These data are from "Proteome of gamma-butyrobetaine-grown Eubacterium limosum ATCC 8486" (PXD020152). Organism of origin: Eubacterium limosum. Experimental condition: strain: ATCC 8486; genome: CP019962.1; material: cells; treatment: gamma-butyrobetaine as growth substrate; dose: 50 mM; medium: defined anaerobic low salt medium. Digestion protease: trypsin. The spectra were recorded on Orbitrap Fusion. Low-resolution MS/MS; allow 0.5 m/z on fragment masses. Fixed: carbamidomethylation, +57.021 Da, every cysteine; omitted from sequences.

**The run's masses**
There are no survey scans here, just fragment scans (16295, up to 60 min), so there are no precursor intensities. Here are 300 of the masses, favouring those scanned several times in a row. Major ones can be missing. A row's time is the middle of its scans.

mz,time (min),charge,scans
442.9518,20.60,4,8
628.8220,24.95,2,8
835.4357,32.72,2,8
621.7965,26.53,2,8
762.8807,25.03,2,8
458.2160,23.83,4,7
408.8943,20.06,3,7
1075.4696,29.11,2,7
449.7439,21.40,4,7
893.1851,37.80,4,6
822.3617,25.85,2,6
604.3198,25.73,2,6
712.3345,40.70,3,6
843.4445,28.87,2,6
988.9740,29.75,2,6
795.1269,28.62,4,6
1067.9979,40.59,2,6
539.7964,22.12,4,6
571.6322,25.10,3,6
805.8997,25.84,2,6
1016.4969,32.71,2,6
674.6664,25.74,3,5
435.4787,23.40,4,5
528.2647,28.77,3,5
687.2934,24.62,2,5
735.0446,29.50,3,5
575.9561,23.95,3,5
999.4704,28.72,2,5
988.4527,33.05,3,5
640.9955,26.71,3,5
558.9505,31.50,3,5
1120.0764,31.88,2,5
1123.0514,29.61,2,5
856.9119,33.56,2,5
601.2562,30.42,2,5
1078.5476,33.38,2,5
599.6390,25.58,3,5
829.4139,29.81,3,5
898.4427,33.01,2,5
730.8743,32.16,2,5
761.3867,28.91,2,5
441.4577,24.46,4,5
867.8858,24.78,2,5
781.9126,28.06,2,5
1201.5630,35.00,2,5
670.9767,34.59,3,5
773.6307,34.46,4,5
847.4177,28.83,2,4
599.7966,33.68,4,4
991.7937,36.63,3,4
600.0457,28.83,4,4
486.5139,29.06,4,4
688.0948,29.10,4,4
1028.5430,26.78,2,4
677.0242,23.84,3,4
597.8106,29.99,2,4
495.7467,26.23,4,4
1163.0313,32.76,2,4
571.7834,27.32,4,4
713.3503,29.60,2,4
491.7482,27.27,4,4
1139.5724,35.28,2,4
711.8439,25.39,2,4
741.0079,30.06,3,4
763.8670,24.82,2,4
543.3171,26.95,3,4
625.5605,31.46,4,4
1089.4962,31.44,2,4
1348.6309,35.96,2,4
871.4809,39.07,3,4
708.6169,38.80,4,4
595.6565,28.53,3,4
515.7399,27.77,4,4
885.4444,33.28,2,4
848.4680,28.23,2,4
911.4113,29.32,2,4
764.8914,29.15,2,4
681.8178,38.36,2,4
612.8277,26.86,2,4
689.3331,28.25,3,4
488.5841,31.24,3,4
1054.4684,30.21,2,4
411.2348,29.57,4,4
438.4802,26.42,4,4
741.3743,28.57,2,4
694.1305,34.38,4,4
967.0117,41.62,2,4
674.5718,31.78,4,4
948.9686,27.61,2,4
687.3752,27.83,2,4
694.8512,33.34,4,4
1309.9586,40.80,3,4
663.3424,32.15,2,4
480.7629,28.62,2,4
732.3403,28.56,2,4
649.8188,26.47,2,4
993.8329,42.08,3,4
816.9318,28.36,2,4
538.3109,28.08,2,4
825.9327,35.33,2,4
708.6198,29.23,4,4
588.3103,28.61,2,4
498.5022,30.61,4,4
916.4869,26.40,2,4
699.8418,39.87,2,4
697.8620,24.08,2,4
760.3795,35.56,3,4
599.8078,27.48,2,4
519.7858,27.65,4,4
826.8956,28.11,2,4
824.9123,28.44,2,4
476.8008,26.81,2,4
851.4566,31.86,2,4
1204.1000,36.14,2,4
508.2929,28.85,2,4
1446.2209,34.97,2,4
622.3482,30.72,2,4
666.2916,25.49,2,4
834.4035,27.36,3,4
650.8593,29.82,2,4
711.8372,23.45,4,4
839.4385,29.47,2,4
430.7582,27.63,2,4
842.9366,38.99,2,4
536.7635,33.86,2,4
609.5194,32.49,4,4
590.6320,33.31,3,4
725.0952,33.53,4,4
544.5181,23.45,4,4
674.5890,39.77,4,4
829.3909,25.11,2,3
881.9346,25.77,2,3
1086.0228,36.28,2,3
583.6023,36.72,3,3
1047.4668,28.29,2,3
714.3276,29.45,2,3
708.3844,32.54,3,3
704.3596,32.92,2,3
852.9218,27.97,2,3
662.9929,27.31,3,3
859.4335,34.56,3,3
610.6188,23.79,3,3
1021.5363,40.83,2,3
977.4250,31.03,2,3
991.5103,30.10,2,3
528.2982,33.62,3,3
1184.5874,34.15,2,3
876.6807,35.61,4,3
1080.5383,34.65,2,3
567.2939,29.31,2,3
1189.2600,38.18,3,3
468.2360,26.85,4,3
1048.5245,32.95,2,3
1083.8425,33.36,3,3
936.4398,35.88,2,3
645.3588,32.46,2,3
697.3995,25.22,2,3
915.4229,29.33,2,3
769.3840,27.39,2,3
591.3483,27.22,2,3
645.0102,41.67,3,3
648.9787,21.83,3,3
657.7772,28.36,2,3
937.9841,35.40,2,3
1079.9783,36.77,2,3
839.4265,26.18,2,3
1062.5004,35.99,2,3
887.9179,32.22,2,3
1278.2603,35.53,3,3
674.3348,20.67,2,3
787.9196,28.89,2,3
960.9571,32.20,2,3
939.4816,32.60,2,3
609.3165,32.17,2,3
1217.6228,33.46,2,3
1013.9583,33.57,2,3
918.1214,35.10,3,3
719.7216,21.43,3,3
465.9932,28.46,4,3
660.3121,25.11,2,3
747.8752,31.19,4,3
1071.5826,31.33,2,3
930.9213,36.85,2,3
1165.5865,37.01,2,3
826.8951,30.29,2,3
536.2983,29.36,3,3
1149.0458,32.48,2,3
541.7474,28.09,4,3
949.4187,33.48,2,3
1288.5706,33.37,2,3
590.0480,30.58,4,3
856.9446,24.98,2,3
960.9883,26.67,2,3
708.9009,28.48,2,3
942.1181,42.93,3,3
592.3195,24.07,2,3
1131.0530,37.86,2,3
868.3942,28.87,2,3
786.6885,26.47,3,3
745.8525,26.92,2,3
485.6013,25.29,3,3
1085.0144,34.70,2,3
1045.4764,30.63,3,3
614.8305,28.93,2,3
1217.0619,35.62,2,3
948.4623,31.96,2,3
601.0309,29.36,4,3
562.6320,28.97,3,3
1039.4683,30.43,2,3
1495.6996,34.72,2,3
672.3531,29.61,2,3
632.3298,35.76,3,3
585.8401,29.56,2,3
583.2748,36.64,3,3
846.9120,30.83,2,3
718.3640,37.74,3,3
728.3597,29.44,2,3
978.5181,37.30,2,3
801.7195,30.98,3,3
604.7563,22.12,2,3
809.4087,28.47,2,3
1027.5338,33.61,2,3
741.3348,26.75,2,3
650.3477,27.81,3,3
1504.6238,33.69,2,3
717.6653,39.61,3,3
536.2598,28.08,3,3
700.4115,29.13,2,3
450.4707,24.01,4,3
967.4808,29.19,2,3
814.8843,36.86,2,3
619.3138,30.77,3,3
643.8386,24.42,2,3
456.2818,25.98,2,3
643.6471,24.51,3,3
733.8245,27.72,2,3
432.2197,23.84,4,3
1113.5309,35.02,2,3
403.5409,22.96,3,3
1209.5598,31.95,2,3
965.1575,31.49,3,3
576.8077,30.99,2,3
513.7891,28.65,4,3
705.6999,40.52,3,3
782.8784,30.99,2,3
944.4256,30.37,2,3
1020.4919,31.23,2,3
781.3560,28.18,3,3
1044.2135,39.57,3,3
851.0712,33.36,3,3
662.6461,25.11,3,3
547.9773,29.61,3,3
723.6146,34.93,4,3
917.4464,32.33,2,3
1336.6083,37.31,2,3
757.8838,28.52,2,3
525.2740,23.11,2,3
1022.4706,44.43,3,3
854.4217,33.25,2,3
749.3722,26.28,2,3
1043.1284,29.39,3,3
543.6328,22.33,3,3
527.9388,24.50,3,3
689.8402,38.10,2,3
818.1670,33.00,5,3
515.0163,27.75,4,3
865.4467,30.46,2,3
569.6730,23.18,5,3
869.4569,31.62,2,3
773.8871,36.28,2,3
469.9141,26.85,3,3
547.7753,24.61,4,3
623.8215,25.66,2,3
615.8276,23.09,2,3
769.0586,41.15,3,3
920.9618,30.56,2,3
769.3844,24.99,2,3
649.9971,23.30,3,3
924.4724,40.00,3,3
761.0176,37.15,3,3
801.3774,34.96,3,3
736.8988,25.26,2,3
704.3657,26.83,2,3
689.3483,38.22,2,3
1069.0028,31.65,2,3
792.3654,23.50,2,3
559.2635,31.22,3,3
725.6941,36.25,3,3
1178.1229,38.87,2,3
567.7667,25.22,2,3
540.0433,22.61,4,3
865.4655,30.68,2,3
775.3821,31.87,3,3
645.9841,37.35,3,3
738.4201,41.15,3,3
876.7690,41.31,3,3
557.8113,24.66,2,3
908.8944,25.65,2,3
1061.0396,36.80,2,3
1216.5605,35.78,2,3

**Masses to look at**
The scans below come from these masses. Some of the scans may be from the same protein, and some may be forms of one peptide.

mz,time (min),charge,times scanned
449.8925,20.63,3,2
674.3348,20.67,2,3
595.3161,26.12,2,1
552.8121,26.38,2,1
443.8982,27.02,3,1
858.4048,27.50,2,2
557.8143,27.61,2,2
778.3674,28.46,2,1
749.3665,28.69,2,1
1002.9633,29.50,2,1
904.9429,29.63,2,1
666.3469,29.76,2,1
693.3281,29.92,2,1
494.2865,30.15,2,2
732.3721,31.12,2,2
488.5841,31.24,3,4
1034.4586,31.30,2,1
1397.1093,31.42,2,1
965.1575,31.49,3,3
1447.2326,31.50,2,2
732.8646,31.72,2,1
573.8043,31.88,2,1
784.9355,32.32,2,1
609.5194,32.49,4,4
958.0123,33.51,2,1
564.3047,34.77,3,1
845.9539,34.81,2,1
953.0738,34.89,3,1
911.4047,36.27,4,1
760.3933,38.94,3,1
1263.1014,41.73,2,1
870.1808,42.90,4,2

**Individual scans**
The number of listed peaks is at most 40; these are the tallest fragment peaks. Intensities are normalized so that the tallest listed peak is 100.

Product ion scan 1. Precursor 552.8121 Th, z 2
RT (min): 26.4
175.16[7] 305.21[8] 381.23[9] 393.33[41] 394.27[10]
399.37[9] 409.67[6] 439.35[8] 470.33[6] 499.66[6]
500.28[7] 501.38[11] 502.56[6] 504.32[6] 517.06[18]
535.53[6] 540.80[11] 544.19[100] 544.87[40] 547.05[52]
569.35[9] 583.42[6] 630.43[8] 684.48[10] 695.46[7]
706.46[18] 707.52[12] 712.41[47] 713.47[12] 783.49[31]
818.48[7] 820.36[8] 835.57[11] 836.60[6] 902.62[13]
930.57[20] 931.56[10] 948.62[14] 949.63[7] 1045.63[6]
Top candidate: RLEAIEAFR (prob. 0.99)
Protein: DNA-directed RNA polymerase subunit beta' (rpoC, A0ABT5US91)
Peak labels: 175.16 (y1), 305.21 (y2-NH3), 381.23 (b3-H2O), 393.33 (y3), 394.27 (y3 isotope), 399.37 (b3), 470.33 (b4), 504.32 (y4-H2O), 544.19 (parent-H2O²⁺), 583.42 (b5), 684.48 (a6), 695.46 (b6-NH3), 706.46 (y6), 712.41 (b6), 713.47 (b6 isotope), 783.49 (b7), 818.48 (y7-NH3), 835.57 (y7), 836.60 (y7 isotope), 902.62 (a8), 930.57 (b8), 948.62 (y8), 949.63 (y8 isotope)

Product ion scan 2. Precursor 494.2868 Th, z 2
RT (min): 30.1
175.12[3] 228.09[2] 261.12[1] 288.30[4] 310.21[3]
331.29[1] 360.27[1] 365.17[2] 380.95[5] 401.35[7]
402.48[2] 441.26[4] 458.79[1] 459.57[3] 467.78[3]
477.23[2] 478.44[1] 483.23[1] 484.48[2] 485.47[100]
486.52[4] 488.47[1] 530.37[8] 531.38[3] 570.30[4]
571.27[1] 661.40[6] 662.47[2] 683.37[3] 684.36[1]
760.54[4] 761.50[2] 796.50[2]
Top candidate: QVVMELLR (prob. 0.99)
Protein: Ribose 5-phosphate isomerase B (B2M23_05950, A0AAC9W2G5)
Peak labels: 175.12 (y1), 288.30 (y2), 310.21 (b3-NH3), 380.95 (y6²⁺), 401.35 (y3), 402.48 (y3 isotope), 441.26 (b4-NH3), 485.47 (parent-H2O²⁺), 530.37 (y4), 531.38 (y4 isotope), 570.30 (b5-NH3), 571.27 (b5-NH3 isotope), 661.40 (y5), 662.47 (y5 isotope), 683.37 (b6-NH3), 684.36 (b6-NH3 isotope), 760.54 (y6), 761.50 (y6 isotope), 796.50 (b7-NH3)

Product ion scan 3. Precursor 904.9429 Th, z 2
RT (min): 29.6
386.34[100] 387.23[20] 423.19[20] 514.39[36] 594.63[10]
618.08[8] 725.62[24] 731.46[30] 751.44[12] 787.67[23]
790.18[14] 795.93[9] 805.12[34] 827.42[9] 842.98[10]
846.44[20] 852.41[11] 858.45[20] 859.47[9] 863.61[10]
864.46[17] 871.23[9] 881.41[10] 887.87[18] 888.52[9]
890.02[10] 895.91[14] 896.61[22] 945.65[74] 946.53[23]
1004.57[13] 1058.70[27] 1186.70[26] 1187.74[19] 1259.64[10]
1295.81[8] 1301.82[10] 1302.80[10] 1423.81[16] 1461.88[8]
Top candidate: SLFCDQLSACLKPGGR (prob. 0.99)
Protein: SAM-dependent methyltransferase (B2M23_02640, A0AAC9QRE1)
Peak labels: 386.34 (y4), 387.23 (y4 isotope), 514.39 (y5), 731.46 (y13²⁺), 751.44 (b6), 787.67 (y7), 805.12 (y14²⁺), 846.44 (b7-H2O), 858.45 (y8), 859.47 (y8 isotope), 864.46 (b7), 895.91 (parent-H2O²⁺), 945.65 (y9), 946.53 (y9 isotope), 1004.57 (b9-H2O), 1058.70 (y10), 1186.70 (y11), 1187.74 (y11 isotope), 1295.81 (b11), 1301.82 (y12), 1423.81 (b12), 1461.88 (y13)

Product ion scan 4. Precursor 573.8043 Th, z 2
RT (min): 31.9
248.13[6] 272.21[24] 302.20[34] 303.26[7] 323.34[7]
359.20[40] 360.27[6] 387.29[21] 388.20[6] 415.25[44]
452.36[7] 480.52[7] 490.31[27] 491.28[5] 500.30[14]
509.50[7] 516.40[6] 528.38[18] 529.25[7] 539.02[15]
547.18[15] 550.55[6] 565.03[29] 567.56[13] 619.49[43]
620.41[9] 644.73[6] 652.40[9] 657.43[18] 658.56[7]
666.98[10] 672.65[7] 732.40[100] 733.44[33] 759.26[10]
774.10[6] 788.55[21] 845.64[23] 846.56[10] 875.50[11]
Top candidate: MGLILEMSPR (prob. 0.99)
Protein: DNA-directed RNA polymerase subunit beta' (rpoC, A0ABT5US91)
Peak labels: 272.21 (y2), 302.20 (b3), 359.20 (y3), 360.27 (y3 isotope), 387.29 (a4), 415.25 (b4), 490.31 (y4), 491.28 (y4 isotope), 528.38 (b5), 529.25 (b5 isotope), 565.03 (parent-H2O²⁺), 619.49 (y5), 620.41 (y5 isotope), 657.43 (b6), 658.56 (b6 isotope), 732.40 (y6), 733.44 (y6 isotope), 788.55 (b7), 845.64 (y7), 846.56 (y7 isotope), 875.50 (b8)

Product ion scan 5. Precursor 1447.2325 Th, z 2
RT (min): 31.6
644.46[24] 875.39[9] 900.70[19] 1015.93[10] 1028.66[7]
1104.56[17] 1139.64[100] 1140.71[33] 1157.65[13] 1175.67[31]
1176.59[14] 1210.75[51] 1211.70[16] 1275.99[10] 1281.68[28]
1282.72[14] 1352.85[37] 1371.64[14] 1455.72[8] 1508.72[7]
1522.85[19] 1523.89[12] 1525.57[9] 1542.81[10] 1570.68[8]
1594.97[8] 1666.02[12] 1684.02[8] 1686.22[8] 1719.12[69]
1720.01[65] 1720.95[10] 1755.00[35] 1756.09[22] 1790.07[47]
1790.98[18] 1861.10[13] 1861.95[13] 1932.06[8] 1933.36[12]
Top candidate: ALEEEFGVSAAAPVAVAAAPAAGGAAPAAEEK (prob. 0.90)
Protein: Large ribosomal subunit protein bL12 (rplL, A0A0U3G159)
Peak labels: 644.46 (y6), 875.39 (b8), 900.70 (y10), 1104.56 (b11), 1139.64 (y13), 1140.71 (y13 isotope), 1157.65 (b12-H2O), 1175.67 (b12), 1176.59 (b12 isotope), 1210.75 (y14), 1211.70 (y14 isotope), 1281.68 (y15), 1282.72 (y15 isotope), 1352.85 (y16), 1371.64 (b14), 1522.85 (y18), 1594.97 (b17-H2O), 1666.02 (b18-H2O), 1684.02 (b18), 1719.12 (y20), 1720.01 (y20 isotope), 1755.00 (b19), 1756.09 (b19 isotope), 1790.07 (y21), 1790.98 (y21 isotope), 1861.10 (y22), 1861.95 (y22 isotope), 1932.06 (y23)

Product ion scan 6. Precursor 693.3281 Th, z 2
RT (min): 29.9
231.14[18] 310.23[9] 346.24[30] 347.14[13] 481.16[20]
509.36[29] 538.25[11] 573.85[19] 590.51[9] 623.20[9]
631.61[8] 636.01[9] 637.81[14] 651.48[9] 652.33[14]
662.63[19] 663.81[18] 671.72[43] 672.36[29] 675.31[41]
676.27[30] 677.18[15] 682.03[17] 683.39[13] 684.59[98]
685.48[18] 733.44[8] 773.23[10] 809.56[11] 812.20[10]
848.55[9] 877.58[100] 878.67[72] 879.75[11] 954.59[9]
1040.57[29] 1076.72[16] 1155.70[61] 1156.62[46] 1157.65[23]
Top candidate: TEDYPEILDYK (prob. 0.99)
Protein: Peptidase T (pepT, A0AAC9QTU1)
Peak labels: 231.14 (b2), 310.23 (y2), 346.24 (b3), 481.16 (a4), 509.36 (b4), 538.25 (y4), 651.48 (y5), 684.59 (parent-H2O²⁺), 848.55 (b7), 877.58 (y7), 878.67 (y7 isotope), 1040.57 (y8), 1076.72 (b9), 1155.70 (y9), 1156.62 (y9 isotope)

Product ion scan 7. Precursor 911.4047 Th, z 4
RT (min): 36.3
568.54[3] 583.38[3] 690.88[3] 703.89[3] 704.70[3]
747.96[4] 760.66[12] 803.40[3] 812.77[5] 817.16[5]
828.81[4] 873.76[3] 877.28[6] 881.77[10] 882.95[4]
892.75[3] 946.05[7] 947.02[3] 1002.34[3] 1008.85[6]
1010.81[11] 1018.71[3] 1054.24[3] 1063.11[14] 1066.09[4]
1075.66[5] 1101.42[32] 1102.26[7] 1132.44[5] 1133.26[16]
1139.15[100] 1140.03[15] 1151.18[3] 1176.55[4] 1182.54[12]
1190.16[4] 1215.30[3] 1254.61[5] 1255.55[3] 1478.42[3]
Top candidate: VELDYDREDEDDEEEELIDDMIKDDITNVK (prob. 0.99)
Protein: DNA-directed RNA polymerase subunit beta' (rpoC, A0ABT5US91)
Peak labels: 703.89 (y12²⁺), 747.96 (b12²⁺), 760.66 (y13²⁺), 817.16 (y14²⁺), 881.77 (y15²⁺), 946.05 (y16²⁺), 1010.81 (y17²⁺), 1101.42 (y27³⁺), 1132.44 (y19²⁺), 1139.15 (y28³⁺), 1190.16 (y20²⁺), 1254.61 (y21²⁺)

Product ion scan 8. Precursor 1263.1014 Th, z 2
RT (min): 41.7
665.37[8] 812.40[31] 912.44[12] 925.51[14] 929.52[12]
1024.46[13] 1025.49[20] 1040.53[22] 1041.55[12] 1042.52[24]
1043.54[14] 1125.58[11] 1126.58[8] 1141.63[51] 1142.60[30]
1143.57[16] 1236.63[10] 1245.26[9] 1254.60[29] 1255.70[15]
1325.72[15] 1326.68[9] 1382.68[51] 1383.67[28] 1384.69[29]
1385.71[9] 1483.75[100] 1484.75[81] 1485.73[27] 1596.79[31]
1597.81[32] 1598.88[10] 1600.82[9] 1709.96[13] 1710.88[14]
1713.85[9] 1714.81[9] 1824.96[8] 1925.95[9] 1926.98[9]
Top candidate: IENAGDTDLITGALTDIFEMEEK (prob. 0.99)
Protein: DNA-directed RNA polymerase subunit beta' (rpoC, A0ABT5US91)
Peak labels: 665.37 (y5), 812.40 (y6), 912.44 (b9-NH3), 925.51 (y7), 929.52 (b9), 1024.46 (b10-H2O), 1025.49 (b10-NH3), 1040.53 (y8), 1041.55 (y8 isotope), 1042.52 (b10), 1043.54 (b10 isotope), 1125.58 (b11-H2O), 1141.63 (y9), 1142.60 (y9 isotope), 1236.63 (y10-H2O), 1325.72 (y11), 1326.68 (y11 isotope), 1382.68 (y12), 1383.67 (y12 isotope), 1384.69 (b14), 1385.71 (b14 isotope), 1483.75 (y13), 1484.75 (y13 isotope), 1596.79 (y14), 1597.81 (y14 isotope), 1600.82 (b16), 1709.96 (y15), 1710.88 (y15 isotope), 1713.85 (b17), 1714.81 (b17 isotope), 1824.96 (y16), 1925.95 (y17), 1926.98 (y17 isotope)

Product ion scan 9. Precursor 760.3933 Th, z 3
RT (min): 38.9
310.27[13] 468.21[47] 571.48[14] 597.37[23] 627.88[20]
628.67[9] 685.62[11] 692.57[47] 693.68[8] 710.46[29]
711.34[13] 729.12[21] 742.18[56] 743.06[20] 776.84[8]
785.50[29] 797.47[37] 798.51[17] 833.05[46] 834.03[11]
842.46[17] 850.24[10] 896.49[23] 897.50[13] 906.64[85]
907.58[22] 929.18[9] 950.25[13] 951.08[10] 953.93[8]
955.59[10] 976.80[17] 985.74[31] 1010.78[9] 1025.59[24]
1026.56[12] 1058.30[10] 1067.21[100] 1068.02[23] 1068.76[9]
Top candidate: NIDKEELIDAIEVSIESAYK (prob. 0.99)
Protein: Transcription termination/antitermination protein NusA (nusA, A0AAC9QXR9)
Peak labels: 310.27 (y2), 468.21 (y4), 571.48 (b10²⁺), 597.37 (y5), 627.88 (b11²⁺), 692.57 (b12²⁺), 710.46 (y6), 742.18 (b13²⁺), 785.50 (b14²⁺), 797.47 (y7), 798.51 (y7 isotope), 833.05 (b15-H2O²⁺), 842.46 (b7), 896.49 (y8), 897.50 (y8 isotope), 906.64 (b16²⁺), 950.25 (b17²⁺), 955.59 (b8), 985.74 (b18²⁺), 1025.59 (y9), 1058.30 (b19-H2O²⁺), 1067.21 (b19²⁺)

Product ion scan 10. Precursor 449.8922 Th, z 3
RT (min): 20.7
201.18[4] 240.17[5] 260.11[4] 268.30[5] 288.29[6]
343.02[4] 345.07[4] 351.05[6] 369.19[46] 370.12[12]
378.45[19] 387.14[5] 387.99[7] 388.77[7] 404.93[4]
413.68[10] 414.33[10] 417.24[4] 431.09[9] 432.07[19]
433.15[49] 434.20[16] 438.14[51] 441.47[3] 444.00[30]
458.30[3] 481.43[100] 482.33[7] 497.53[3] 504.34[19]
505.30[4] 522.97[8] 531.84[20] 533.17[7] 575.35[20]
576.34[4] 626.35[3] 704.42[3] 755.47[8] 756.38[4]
Top candidate: EGVTKEEADEIK (prob. 0.99)
Protein: Large ribosomal subunit protein bL12 (rplL, A0A0U3G159)
Peak labels: 260.11 (y2), 369.19 (b4-H2O), 370.12 (b4-H2O isotope), 378.45 (b7-H2O²⁺), 413.68 (b8-H2O²⁺), 417.24 (y7²⁺), 444.00 (parent-H2O³⁺), 481.43 (y8²⁺), 504.34 (y4), 505.30 (y4 isotope), 522.97 (y9-H2O²⁺), 531.84 (y9²⁺), 575.35 (y5), 576.34 (y5 isotope), 626.35 (b6-H2O), 704.42 (y6)

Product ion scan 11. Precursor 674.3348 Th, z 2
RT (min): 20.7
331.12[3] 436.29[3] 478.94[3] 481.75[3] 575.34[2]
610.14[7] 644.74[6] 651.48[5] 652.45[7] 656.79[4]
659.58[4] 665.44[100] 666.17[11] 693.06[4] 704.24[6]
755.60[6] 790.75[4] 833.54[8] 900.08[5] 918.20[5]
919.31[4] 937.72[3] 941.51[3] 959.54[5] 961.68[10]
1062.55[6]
Top candidate: EGVTKEEADEIK (prob. 0.99)
Protein: Large ribosomal subunit protein bL12 (rplL, A0A0U3G159)
Peak labels: 575.34 (y5), 610.14 (y11²⁺), 665.44 (parent-H2O²⁺), 755.60 (b7-H2O), 833.54 (y7), 941.51 (b9-H2O), 959.54 (b9), 961.68 (y8), 1062.55 (y9)

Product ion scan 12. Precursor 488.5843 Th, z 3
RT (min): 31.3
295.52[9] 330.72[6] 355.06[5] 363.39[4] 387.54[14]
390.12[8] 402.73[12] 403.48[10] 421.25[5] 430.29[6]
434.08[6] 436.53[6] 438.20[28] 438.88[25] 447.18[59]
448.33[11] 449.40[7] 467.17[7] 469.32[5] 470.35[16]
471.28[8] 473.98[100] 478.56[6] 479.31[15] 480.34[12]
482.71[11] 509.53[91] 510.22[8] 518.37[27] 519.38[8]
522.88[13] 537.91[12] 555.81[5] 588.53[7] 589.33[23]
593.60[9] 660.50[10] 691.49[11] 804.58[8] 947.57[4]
Top candidate: TEFDVVLAAAGDQK (prob. 0.99)
Protein: Large ribosomal subunit protein bL12 (rplL, A0A0U3G159)
Peak labels: 295.52 (y6²⁺), 330.72 (y7²⁺), 387.54 (y8²⁺), 390.12 (y3), 402.73 (b7²⁺), 430.29 (y4-NH3), 438.20 (b8²⁺), 447.18 (y4), 448.33 (y4 isotope), 473.98 (b9²⁺), 482.71 (parent-H2O³⁺), 509.53 (b10²⁺), 518.37 (y5), 519.38 (y5 isotope), 537.91 (b11²⁺), 589.33 (y6), 660.50 (y7), 691.49 (b6), 804.58 (b7)

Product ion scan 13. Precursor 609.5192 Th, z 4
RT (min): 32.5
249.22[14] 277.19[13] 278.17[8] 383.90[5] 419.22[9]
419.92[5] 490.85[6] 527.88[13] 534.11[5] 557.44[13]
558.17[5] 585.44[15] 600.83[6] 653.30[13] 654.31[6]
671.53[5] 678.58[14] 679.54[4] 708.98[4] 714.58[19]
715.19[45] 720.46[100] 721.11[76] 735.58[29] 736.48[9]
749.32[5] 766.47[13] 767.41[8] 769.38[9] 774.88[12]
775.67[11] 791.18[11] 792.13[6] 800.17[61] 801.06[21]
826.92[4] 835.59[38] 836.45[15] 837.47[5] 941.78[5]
Top candidate: IYFDNLAENWDNLCHHDMK (prob. 0.99)
Protein: SAM-dependent methyltransferase (B2M23_02640, A0AAC9QRE1)
Peak labels: 249.22 (a2), 277.19 (b2), 419.22 (b7²⁺), 490.85 (y11³⁺), 527.88 (y8²⁺ or y12-H2O³⁺), 557.44 (y13³⁺), 585.44 (y9²⁺), 653.30 (b5), 654.31 (b5 isotope), 671.53 (y16³⁺), 678.58 (y10²⁺), 720.46 (y17³⁺ or b17³⁺), 735.58 (y11²⁺), 749.32 (b6-NH3), 766.47 (b6), 767.41 (b6 isotope), 774.88 (y18³⁺), 800.17 (y12²⁺), 835.59 (y13²⁺)

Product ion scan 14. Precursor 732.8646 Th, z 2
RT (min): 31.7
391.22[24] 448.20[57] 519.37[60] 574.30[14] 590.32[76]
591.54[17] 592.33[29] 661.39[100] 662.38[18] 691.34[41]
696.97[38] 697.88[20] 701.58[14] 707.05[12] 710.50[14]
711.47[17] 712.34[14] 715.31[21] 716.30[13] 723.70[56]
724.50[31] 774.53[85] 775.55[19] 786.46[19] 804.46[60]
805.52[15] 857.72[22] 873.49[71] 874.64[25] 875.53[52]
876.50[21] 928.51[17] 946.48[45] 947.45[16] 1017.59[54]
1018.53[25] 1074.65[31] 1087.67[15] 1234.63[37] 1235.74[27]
Top candidate: TEFDVVLAAAGDQ[Deamidated]K (prob. 0.95)
Protein: Large ribosomal subunit protein bL12 (rplL, A0A0U3G159)
Peak labels: 391.22 (y3), 448.20 (y4), 519.37 (y5), 574.30 (b5-H2O), 590.32 (y6), 592.33 (b5), 661.39 (y7), 662.38 (y7 isotope), 691.34 (b6), 723.70 (parent-H2O²⁺), 774.53 (y8), 775.55 (y8 isotope), 786.46 (b7-H2O), 804.46 (b7), 805.52 (b7 isotope), 873.49 (y9), 874.64 (y9 isotope), 875.53 (b8), 876.50 (b8 isotope), 928.51 (b9-H2O), 946.48 (b9), 947.45 (b9 isotope), 1017.59 (b10), 1018.53 (b10 isotope), 1074.65 (b11), 1087.67 (y11), 1234.63 (y12), 1235.74 (y12 isotope)

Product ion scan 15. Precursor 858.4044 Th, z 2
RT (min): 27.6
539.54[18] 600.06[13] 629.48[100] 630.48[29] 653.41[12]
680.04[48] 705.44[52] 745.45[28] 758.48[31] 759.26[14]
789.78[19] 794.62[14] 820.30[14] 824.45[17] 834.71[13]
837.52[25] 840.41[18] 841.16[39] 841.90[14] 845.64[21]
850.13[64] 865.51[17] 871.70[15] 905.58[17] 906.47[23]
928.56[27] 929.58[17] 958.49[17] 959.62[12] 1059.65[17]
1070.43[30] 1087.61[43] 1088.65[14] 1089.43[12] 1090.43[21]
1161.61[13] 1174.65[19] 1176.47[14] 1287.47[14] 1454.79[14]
Top candidate: NNEALDMGLEPAQASR (prob. 0.99)
Protein: DNA-directed RNA polymerase subunit beta' (rpoC, A0ABT5US91)
Peak labels: 629.48 (y6), 630.48 (y6 isotope), 680.04 (y13²⁺), 758.48 (y7), 871.70 (y8), 928.56 (y9), 929.58 (y9 isotope), 958.49 (b9), 959.62 (b9 isotope), 1059.65 (y10), 1087.61 (b10), 1088.65 (b10 isotope), 1174.65 (y11), 1454.79 (b14)

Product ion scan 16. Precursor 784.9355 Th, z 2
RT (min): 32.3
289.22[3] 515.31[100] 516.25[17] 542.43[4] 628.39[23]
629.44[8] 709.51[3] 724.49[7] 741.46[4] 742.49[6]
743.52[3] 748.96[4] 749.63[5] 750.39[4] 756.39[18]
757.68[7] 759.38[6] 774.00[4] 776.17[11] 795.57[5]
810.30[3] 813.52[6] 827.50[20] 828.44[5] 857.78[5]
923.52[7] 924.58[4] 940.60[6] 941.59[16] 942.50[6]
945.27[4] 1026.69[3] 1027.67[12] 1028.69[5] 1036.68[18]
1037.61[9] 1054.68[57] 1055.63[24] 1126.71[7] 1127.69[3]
Top candidate: IDTIVSLAQLPENR (prob. 0.99)
Protein: SAM-dependent methyltransferase (B2M23_02640, A0AAC9QRE1)
Peak labels: 289.22 (y2), 515.31 (y4), 516.25 (y4 isotope), 542.43 (b5), 628.39 (y5), 629.44 (b6), 724.49 (b7-H2O), 742.49 (b7), 743.52 (b7 isotope), 756.39 (y6), 776.17 (parent-H2O²⁺), 795.57 (b8-H2O), 813.52 (b8), 827.50 (y7), 828.44 (y7 isotope), 940.60 (y8), 941.59 (b9), 942.50 (b9 isotope), 1026.69 (a10), 1027.67 (y9), 1028.69 (y9 isotope), 1036.68 (b10-H2O), 1054.68 (b10), 1055.63 (b10 isotope), 1126.71 (y10), 1127.69 (y10 isotope)

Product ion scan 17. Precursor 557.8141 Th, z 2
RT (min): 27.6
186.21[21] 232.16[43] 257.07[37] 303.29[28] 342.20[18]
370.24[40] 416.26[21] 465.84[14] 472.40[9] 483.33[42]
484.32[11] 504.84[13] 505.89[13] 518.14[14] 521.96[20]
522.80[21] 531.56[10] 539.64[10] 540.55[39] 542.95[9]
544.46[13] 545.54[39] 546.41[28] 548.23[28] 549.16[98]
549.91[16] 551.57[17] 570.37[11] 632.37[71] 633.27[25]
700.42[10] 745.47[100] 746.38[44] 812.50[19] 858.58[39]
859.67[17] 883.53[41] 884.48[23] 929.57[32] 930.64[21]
Top candidate: GQAIISEIAGR (prob. 0.99)
Protein: DNA-directed RNA polymerase subunit beta' (rpoC, A0ABT5US91)
Peak labels: 186.21 (b2), 232.16 (y2), 257.07 (b3), 303.29 (y3), 342.20 (a4), 370.24 (b4), 416.26 (y4), 483.33 (b5), 484.32 (b5 isotope), 545.54 (y5), 549.16 (parent-H2O²⁺), 570.37 (b6), 632.37 (y6), 633.27 (y6 isotope), 745.47 (y7), 746.38 (y7 isotope), 812.50 (b8), 858.58 (y8), 859.67 (y8 isotope), 883.53 (b9), 884.48 (b9 isotope), 929.57 (y9), 930.64 (y9 isotope)

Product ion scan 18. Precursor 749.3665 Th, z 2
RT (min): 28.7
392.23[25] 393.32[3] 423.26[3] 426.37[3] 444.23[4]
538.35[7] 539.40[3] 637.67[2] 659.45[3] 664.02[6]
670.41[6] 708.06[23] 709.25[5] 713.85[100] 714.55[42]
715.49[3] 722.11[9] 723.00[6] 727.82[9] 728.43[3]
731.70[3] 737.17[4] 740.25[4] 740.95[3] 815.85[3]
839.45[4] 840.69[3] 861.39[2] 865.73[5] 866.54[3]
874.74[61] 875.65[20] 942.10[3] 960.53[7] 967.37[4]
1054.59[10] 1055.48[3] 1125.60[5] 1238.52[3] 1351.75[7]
Top candidate: SGEVASQMAVDYIK (prob. 0.99)
Protein: Serine/threonine protein phosphatase (B2M23_10045, A0AAC9W2N3)
Peak labels: 423.26 (y3), 426.37 (b5-H2O), 444.23 (b5), 538.35 (y4), 539.40 (y4 isotope), 659.45 (b7), 839.45 (y7), 861.39 (b9), 960.53 (b10), 1054.59 (y9), 1055.48 (y9 isotope), 1125.60 (y10), 1238.52 (b12), 1351.75 (b13)

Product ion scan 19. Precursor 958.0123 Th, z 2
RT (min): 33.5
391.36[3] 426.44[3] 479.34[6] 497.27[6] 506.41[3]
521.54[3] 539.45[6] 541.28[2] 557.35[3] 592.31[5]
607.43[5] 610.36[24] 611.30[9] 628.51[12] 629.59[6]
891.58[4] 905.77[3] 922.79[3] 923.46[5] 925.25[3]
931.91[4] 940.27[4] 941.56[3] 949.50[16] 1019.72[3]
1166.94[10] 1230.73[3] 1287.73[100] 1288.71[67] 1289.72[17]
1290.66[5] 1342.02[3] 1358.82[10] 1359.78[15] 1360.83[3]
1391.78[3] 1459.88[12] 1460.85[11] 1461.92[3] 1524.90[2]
Top candidate: LASALTAPGNDLALTDFPK (prob. 0.90)
Protein: Low specificity L-threonine aldolase (PTZ04_08315, A0ABT5UPB2)
Peak labels: 391.36 (y3), 506.41 (y4), 539.45 (b6-H2O), 557.35 (b6), 607.43 (y5), 610.36 (b7-H2O), 611.30 (b7-H2O isotope), 628.51 (b7), 629.59 (b7 isotope), 1019.72 (y9), 1287.73 (y12), 1288.71 (y12 isotope), 1358.82 (y13), 1391.78 (b15-H2O), 1459.88 (y14), 1460.85 (y14 isotope), 1524.90 (b16)

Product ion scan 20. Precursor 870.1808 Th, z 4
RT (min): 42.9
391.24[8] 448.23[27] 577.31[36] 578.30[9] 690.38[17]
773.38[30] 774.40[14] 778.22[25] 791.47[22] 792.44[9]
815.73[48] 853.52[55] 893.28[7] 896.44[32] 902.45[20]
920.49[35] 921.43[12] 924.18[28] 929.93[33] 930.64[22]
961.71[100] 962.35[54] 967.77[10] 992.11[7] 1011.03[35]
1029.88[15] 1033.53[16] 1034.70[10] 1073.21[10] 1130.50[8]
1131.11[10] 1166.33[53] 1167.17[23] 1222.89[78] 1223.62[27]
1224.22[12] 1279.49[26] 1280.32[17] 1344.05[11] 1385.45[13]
Top candidate: no confident match

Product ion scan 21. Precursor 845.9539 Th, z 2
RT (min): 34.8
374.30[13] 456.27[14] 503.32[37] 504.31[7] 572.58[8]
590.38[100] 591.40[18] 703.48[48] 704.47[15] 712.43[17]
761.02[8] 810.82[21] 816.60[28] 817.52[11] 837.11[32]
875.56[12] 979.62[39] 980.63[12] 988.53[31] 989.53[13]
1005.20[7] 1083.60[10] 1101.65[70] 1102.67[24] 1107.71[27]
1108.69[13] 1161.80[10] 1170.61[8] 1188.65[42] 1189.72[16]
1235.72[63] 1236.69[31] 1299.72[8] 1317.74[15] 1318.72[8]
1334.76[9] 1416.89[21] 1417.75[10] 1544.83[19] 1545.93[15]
Top candidate: GIDAVQQYLLSEVQK (prob. 0.99)
Protein: DNA-directed RNA polymerase subunit beta' (rpoC, A0ABT5US91)
Peak labels: 374.30 (y3), 456.27 (b5), 503.32 (y4), 504.31 (y4 isotope), 590.38 (y5), 591.40 (y5 isotope), 703.48 (y6), 704.47 (y6 isotope), 712.43 (b7), 761.02 (y13²⁺), 816.60 (y7), 837.11 (parent-H2O²⁺), 875.56 (b8), 979.62 (y8), 980.63 (y8 isotope), 988.53 (b9), 989.53 (b9 isotope), 1083.60 (b10-H2O), 1101.65 (b10), 1102.67 (b10 isotope), 1107.71 (y9), 1108.69 (y9 isotope), 1170.61 (b11-H2O), 1188.65 (b11), 1189.72 (b11 isotope), 1235.72 (y10), 1236.69 (y10 isotope), 1299.72 (b12-H2O), 1317.74 (b12), 1318.72 (b12 isotope), 1334.76 (y11), 1416.89 (b13), 1417.75 (b13 isotope), 1544.83 (b14), 1545.93 (b14 isotope)

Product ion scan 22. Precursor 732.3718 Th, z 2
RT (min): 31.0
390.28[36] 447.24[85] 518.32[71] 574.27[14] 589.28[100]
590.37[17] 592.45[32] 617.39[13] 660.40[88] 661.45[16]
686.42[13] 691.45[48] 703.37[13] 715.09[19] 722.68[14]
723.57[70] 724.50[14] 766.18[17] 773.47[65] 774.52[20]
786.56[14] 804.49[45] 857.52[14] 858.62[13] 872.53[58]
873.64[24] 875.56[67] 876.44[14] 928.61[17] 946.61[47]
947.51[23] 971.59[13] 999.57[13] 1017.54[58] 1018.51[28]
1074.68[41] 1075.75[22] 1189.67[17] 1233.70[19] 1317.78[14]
Same neutral mass as scan 12, in a different charge state and at about the same time. Shared peaks include scan 12's b6, b7, y3, y4, y5, y6 and y7.
Top candidate: TEFDVVLAAAGDQK (prob. 0.99)
Protein: Large ribosomal subunit protein bL12 (rplL, A0A0U3G159)
Peak labels: 390.28 (y3), 447.24 (y4), 518.32 (y5), 574.27 (b5-H2O), 589.28 (y6), 590.37 (y6 isotope), 592.45 (b5), 617.39 (y12²⁺), 660.40 (y7), 661.45 (y7 isotope), 691.45 (b6), 723.57 (parent-H2O²⁺), 773.47 (y8), 774.52 (y8 isotope), 786.56 (b7-H2O), 804.49 (b7), 857.52 (b8-H2O), 872.53 (y9), 873.64 (y9 isotope), 875.56 (b8), 876.44 (b8 isotope), 928.61 (b9-H2O), 946.61 (b9), 947.51 (b9 isotope), 971.59 (y10), 999.57 (b10-H2O), 1017.54 (b10), 1018.51 (b10 isotope), 1074.68 (b11), 1075.75 (b11 isotope), 1189.67 (b12), 1233.70 (y12), 1317.78 (b13)

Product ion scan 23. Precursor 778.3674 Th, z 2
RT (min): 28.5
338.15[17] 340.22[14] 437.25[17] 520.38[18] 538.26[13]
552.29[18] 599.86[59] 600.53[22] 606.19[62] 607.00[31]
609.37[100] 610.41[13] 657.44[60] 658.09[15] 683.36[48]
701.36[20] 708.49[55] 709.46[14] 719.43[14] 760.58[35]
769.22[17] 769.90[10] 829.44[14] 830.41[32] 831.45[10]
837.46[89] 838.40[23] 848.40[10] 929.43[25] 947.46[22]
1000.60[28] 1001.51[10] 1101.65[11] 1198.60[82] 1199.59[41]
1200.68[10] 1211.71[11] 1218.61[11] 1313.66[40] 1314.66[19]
Top candidate: EIDPTYEVGDVYR (prob. 0.99)
Protein: Transcription termination/antitermination protein NusA (nusA, A0AAC9QXR9)
Peak labels: 338.15 (y2), 340.22 (b3-H2O), 437.25 (y3 or b4-H2O), 538.26 (b5-H2O), 552.29 (y4), 599.86 (y10²⁺), 609.37 (y5), 610.41 (y5 isotope), 657.44 (y11²⁺), 701.36 (b6-H2O), 708.49 (y6), 709.46 (y6 isotope), 719.43 (b6), 769.22 (parent-H2O²⁺), 830.41 (b7-H2O), 831.45 (b7-H2O isotope), 837.46 (y7), 838.40 (y7 isotope), 848.40 (b7), 929.43 (b8-H2O), 947.46 (b8), 1000.60 (y8), 1001.51 (y8 isotope), 1101.65 (y9), 1198.60 (y10), 1199.59 (y10 isotope), 1218.61 (b11), 1313.66 (y11), 1314.66 (y11 isotope)

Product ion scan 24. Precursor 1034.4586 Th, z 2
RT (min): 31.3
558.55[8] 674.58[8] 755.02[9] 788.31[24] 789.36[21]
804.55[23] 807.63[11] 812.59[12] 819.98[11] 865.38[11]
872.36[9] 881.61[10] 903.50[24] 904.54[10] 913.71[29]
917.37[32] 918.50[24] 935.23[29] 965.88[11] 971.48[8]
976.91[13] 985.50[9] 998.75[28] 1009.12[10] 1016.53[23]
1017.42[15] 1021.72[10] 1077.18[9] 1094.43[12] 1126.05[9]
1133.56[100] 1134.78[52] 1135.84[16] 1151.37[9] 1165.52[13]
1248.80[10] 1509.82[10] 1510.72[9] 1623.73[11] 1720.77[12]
Top candidate: ELSDDM[Oxidation]DIVMDDDNILAK (prob. 0.90)
Protein: DNA-directed RNA polymerase subunit beta' (rpoC, A0ABT5US91)
Peak labels: 558.55 (y5 or y10-H2O²⁺), 755.02 (y13²⁺), 788.31 (y7), 812.59 (y14²⁺), 903.50 (y8), 904.54 (y8 isotope), 917.37 (b8-H2O), 918.50 (b8-H2O isotope), 935.23 (b8), 1016.53 (y9-H2O or b9-H2O), 1133.56 (y10), 1165.52 (b10), 1623.73 (y14), 1720.77 (y15-H2O)

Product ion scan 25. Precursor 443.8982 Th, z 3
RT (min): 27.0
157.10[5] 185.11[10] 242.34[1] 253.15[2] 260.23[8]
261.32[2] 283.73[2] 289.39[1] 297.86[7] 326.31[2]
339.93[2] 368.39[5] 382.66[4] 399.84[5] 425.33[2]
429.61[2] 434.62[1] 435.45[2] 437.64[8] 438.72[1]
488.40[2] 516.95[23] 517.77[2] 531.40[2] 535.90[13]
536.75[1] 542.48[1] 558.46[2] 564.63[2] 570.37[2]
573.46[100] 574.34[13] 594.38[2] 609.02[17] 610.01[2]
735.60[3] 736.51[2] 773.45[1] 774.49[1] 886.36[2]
Top candidate: LAIGSDHGGFDLK (prob. 0.99)
Protein: Ribose 5-phosphate isomerase B (B2M23_05950, A0AAC9W2G5)
Peak labels: 157.10 (a2), 185.11 (b2), 260.23 (y2), 382.66 (y11³⁺), 516.95 (y10²⁺), 535.90 (b11²⁺), 573.46 (y11²⁺), 609.02 (y12²⁺)

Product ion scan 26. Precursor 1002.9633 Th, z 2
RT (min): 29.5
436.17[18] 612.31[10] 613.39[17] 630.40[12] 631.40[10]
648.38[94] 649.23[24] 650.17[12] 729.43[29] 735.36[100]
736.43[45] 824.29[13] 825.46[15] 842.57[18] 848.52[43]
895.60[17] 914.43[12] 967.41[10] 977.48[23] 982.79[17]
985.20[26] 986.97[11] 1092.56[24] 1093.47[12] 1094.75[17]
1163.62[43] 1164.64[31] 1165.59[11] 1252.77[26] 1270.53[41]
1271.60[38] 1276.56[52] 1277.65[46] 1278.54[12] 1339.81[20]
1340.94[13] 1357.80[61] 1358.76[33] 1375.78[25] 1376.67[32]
Top candidate: not identified

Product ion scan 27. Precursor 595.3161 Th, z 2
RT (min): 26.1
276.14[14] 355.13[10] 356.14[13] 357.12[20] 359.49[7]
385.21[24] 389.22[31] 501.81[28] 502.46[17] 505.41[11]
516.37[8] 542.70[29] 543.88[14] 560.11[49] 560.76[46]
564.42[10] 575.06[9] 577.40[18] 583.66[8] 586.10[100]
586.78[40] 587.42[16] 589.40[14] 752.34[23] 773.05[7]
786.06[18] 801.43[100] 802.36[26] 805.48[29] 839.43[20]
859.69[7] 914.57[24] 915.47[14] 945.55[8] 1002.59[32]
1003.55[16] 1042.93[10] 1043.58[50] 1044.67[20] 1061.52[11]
Top candidate: RIDMIGDIEK (prob. 0.99)
Protein: Ribose 5-phosphate isomerase B (B2M23_05950, A0AAC9W2G5)
Peak labels: 276.14 (y2), 357.12 (a3), 385.21 (b3), 389.22 (y3), 516.37 (b4), 586.10 (parent-H2O²⁺), 801.43 (b7), 802.36 (b7 isotope), 805.48 (y7), 914.57 (b8), 915.47 (b8 isotope), 1043.58 (b9), 1044.67 (b9 isotope)

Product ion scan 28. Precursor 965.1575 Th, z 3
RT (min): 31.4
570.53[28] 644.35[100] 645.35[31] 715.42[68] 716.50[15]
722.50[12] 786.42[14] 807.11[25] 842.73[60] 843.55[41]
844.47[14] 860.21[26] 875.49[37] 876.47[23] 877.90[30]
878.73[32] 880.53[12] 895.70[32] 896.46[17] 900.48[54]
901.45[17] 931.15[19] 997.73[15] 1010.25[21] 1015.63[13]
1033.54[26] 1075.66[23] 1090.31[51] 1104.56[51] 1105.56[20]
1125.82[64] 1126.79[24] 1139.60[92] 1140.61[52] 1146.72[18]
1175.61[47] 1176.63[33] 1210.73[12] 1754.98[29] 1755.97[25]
Same neutral mass as scan 5, in a different charge state and at about the same time. Recurring here: that scan's b8, b11, b12, b19, y6, y10, y13 and y14.
Top candidate: ALEEEFGVSAAAPVAVAAAPAAGGAAPAAEEK (prob. 0.90)
Protein: Large ribosomal subunit protein bL12 (rplL, A0A0U3G159)
Peak labels: 570.53 (y13²⁺), 644.35 (y6), 645.35 (y6 isotope), 715.42 (y7), 716.50 (y7 isotope), 786.42 (y8), 807.11 (b17²⁺), 842.73 (b18²⁺), 860.21 (y20²⁺), 875.49 (b8), 876.47 (b8 isotope), 877.90 (b19²⁺), 895.70 (y21²⁺), 900.48 (y10), 901.45 (y10 isotope), 931.15 (y22²⁺), 997.73 (b22²⁺), 1010.25 (y24²⁺), 1033.54 (b10), 1090.31 (b25²⁺), 1104.56 (b11), 1105.56 (b11 isotope), 1125.82 (b26²⁺), 1139.60 (y13), 1140.61 (y13 isotope), 1175.61 (b12), 1176.63 (b12 isotope), 1210.73 (y14), 1754.98 (b19), 1755.97 (b19 isotope)

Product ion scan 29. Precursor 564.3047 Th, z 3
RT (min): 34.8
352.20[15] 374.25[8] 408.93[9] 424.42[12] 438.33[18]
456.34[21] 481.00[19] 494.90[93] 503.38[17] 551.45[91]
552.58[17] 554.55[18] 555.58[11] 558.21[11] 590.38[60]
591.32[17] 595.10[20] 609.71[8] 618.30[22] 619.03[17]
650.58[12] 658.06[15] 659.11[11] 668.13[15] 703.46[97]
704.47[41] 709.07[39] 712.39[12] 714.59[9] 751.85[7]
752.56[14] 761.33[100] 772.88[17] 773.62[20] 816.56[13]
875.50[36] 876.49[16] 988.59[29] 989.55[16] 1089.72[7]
Same neutral mass as scan 21, in a different charge state and at about the same time. The peaks in common include that scan's b8, b9, y3, y4, y5, y6, y7 and y13²⁺.
Top candidate: GIDAVQQYLLSEVQK (prob. 0.99)
Protein: DNA-directed RNA polymerase subunit beta' (rpoC, A0ABT5US91)
Peak labels: 374.25 (y3), 408.93 (y7²⁺), 438.33 (b5-H2O or b8²⁺), 456.34 (b5), 494.90 (b9²⁺), 503.38 (y4), 551.45 (b10²⁺), 554.55 (y9²⁺), 590.38 (y5), 591.32 (y5 isotope), 595.10 (b11²⁺), 618.30 (y10²⁺), 650.58 (b12-H2O²⁺), 668.13 (y11²⁺), 703.46 (y6), 704.47 (y6 isotope), 709.07 (b13²⁺), 712.39 (b7), 751.85 (y13-H2O²⁺), 761.33 (y13²⁺), 772.88 (b14²⁺), 816.56 (y7), 875.50 (b8), 876.49 (b8 isotope), 988.59 (b9), 989.55 (b9 isotope), 1089.72 (y9-H2O)

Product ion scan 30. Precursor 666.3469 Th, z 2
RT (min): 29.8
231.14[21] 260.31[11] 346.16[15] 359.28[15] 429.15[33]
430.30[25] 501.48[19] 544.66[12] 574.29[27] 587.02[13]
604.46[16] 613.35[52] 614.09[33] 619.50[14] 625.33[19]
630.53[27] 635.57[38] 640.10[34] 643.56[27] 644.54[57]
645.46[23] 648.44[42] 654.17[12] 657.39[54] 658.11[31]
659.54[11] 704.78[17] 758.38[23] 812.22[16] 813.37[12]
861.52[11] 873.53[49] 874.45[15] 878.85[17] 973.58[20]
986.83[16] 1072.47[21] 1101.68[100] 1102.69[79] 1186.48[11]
Top candidate: MVDLDQEAAVLK (prob. 0.99)
Protein: DNA-directed RNA polymerase subunit beta' (rpoC, A0ABT5US91)
Peak labels: 231.14 (b2), 260.31 (y2), 346.16 (b3), 359.28 (y3), 501.48 (y5), 574.29 (b5), 630.53 (y6), 657.39 (parent-H2O²⁺), 758.38 (y7), 873.53 (y8), 874.45 (y8 isotope), 973.58 (b9), 986.83 (y9), 1072.47 (b10), 1101.68 (y10), 1102.69 (y10 isotope)

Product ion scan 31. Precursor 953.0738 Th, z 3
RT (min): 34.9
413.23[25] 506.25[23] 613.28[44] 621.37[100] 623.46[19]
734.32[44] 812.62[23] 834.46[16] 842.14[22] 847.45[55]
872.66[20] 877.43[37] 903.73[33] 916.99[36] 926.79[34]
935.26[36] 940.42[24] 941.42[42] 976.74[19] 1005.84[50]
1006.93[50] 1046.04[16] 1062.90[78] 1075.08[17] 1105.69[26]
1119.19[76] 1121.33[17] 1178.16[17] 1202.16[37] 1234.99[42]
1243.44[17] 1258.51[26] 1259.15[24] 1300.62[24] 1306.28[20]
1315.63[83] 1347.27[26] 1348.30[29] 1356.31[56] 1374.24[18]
Top candidate: VELDYDREDEDDEEEELIDDMIK (prob. 0.90)
Protein: DNA-directed RNA polymerase subunit beta' (rpoC, A0ABT5US91)
Peak labels: 506.25 (y4), 621.37 (y5), 734.32 (y6), 812.62 (b13²⁺), 847.45 (y7), 941.42 (b15²⁺), 976.74 (y8), 1005.84 (b16²⁺), 1062.90 (b17²⁺), 1105.69 (y9), 1119.19 (b18²⁺), 1258.51 (y20²⁺), 1306.28 (y21-H2O²⁺), 1347.27 (b22-H2O²⁺), 1356.31 (b22²⁺)

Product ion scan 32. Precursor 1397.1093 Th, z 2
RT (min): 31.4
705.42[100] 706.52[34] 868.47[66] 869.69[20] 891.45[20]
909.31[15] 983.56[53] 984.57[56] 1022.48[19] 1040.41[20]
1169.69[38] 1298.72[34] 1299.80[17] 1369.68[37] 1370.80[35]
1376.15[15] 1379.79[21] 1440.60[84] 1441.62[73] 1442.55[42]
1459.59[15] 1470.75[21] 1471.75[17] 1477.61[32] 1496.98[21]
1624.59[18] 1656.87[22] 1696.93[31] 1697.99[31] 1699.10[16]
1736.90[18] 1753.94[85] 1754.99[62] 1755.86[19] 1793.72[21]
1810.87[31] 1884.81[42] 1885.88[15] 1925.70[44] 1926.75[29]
Top candidate: EEGVDYTDMGPETAESVDYPIYGQK (prob. 0.90)
Protein: Ribose 5-phosphate isomerase B (B2M23_05950, A0AAC9W2G5)
Peak labels: 705.42 (y6), 706.52 (y6 isotope), 868.47 (y7), 891.45 (b8-H2O), 909.31 (b8), 983.56 (y8), 1022.48 (b9-H2O), 1040.41 (b9), 1169.69 (y10), 1298.72 (y11), 1299.80 (y11 isotope), 1369.68 (y12), 1370.80 (y12 isotope), 1470.75 (y13), 1471.75 (y13 isotope), 1477.61 (b14-H2O), 1624.59 (b15), 1696.93 (y15), 1697.99 (y15 isotope), 1736.90 (y16-NH3), 1753.94 (y16), 1754.99 (y16 isotope), 1810.87 (b17), 1884.81 (y17), 1885.88 (y17 isotope), 1925.70 (b18), 1926.75 (b18 isotope)

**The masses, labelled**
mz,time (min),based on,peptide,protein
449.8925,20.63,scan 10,EGVTKEEADEIK,rplL
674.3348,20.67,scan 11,EGVTKEEADEIK,rplL
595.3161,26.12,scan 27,RIDMIGDIEK,Ribose 5-phosphate isomerase B (A0AAC9W2G5)
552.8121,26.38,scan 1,RLEAIEAFR,rpoC
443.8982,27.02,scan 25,LAIGSDHGGFDLK,Ribose 5-phosphate isomerase B (A0AAC9W2G5)
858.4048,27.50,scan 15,NNEALDMGLEPAQASR,rpoC
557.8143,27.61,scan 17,GQAIISEIAGR,rpoC
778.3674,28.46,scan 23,EIDPTYEVGDVYR,nusA
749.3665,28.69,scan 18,SGEVASQMAVDYIK,Serine/threonine protein phosphatase (A0AAC9W2N3)
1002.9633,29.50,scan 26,unlabelled,-
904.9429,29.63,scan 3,SLFCDQLSACLKPGGR,SAM-dependent methyltransferase (A0AAC9QRE1)
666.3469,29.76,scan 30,MVDLDQEAAVLK,rpoC
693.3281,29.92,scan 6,TEDYPEILDYK,pepT
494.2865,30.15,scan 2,QVVMELLR,Ribose 5-phosphate isomerase B (A0AAC9W2G5)
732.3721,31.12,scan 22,TEFDVVLAAAGDQK,rplL
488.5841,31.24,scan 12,TEFDVVLAAAGDQK,rplL
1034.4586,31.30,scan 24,ELSDDM[Oxidation]DIVMDDDNILAK,rpoC
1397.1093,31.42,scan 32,EEGVDYTDMGPETAESVDYPIYGQK,Ribose 5-phosphate isomerase B (A0AAC9W2G5)
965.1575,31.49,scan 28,ALEEEFGVSAAAPVAVAAAPAAGGAAPAAEEK,rplL
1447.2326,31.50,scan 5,ALEEEFGVSAAAPVAVAAAPAAGGAAPAAEEK,rplL
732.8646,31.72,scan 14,TEFDVVLAAAGDQ[Deamidated]K,rplL
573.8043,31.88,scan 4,MGLILEMSPR,rpoC
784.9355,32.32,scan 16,IDTIVSLAQLPENR,SAM-dependent methyltransferase (A0AAC9QRE1)
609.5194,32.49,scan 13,IYFDNLAENWDNLCHHDMK,SAM-dependent methyltransferase (A0AAC9QRE1)
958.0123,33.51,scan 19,LASALTAPGNDLALTDFPK,Low specificity L-threonine aldolase (A0ABT5UPB2)
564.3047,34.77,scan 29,GIDAVQQYLLSEVQK,rpoC
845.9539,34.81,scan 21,GIDAVQQYLLSEVQK,rpoC
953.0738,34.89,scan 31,VELDYDREDEDDEEEELIDDMIK,rpoC
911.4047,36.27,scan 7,VELDYDREDEDDEEEELIDDMIKDDITNVK,rpoC
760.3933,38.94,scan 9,NIDKEELIDAIEVSIESAYK,nusA
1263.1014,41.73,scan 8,IENAGDTDLITGALTDIFEMEEK,rpoC
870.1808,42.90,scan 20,unlabelled,-

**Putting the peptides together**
- Scans 1, 4, 7, 8, 15, 17, 21, 24, 29, 30 and 31: 10 peptides of DNA-directed RNA polymerase subunit beta' (rpoC, A0ABT5US91). These scans cover residues 115-124, 182-193, 210-218, 945-955, 1015-1029, 1056-1094 and 1159-1206 of its 1250 residues.
- Scans 2, 25, 27 and 32: 4 peptides of Ribose 5-phosphate isomerase B (B2M23_05950, A0AAC9W2G5). These scans cover residues 3-48 and 136-145 of its 149 residues.
- Scans 3, 13 and 16: 3 peptides of SAM-dependent methyltransferase (B2M23_02640, A0AAC9QRE1). These scans cover residues 8-26, 28-41 and 118-133 of its 194 residues.
- Scans 5, 10, 11, 12, 14, 22 and 28: 3 peptides of Large ribosomal subunit protein bL12 (rplL, A0A0U3G159). These scans cover residues 26-71 and 102-113 of its 126 residues.
- Scans 9 and 23: 2 peptides of Transcription termination/antitermination protein NusA (nusA, A0AAC9QXR9). These scans cover residues 17-36 and 82-94 of its 411 residues.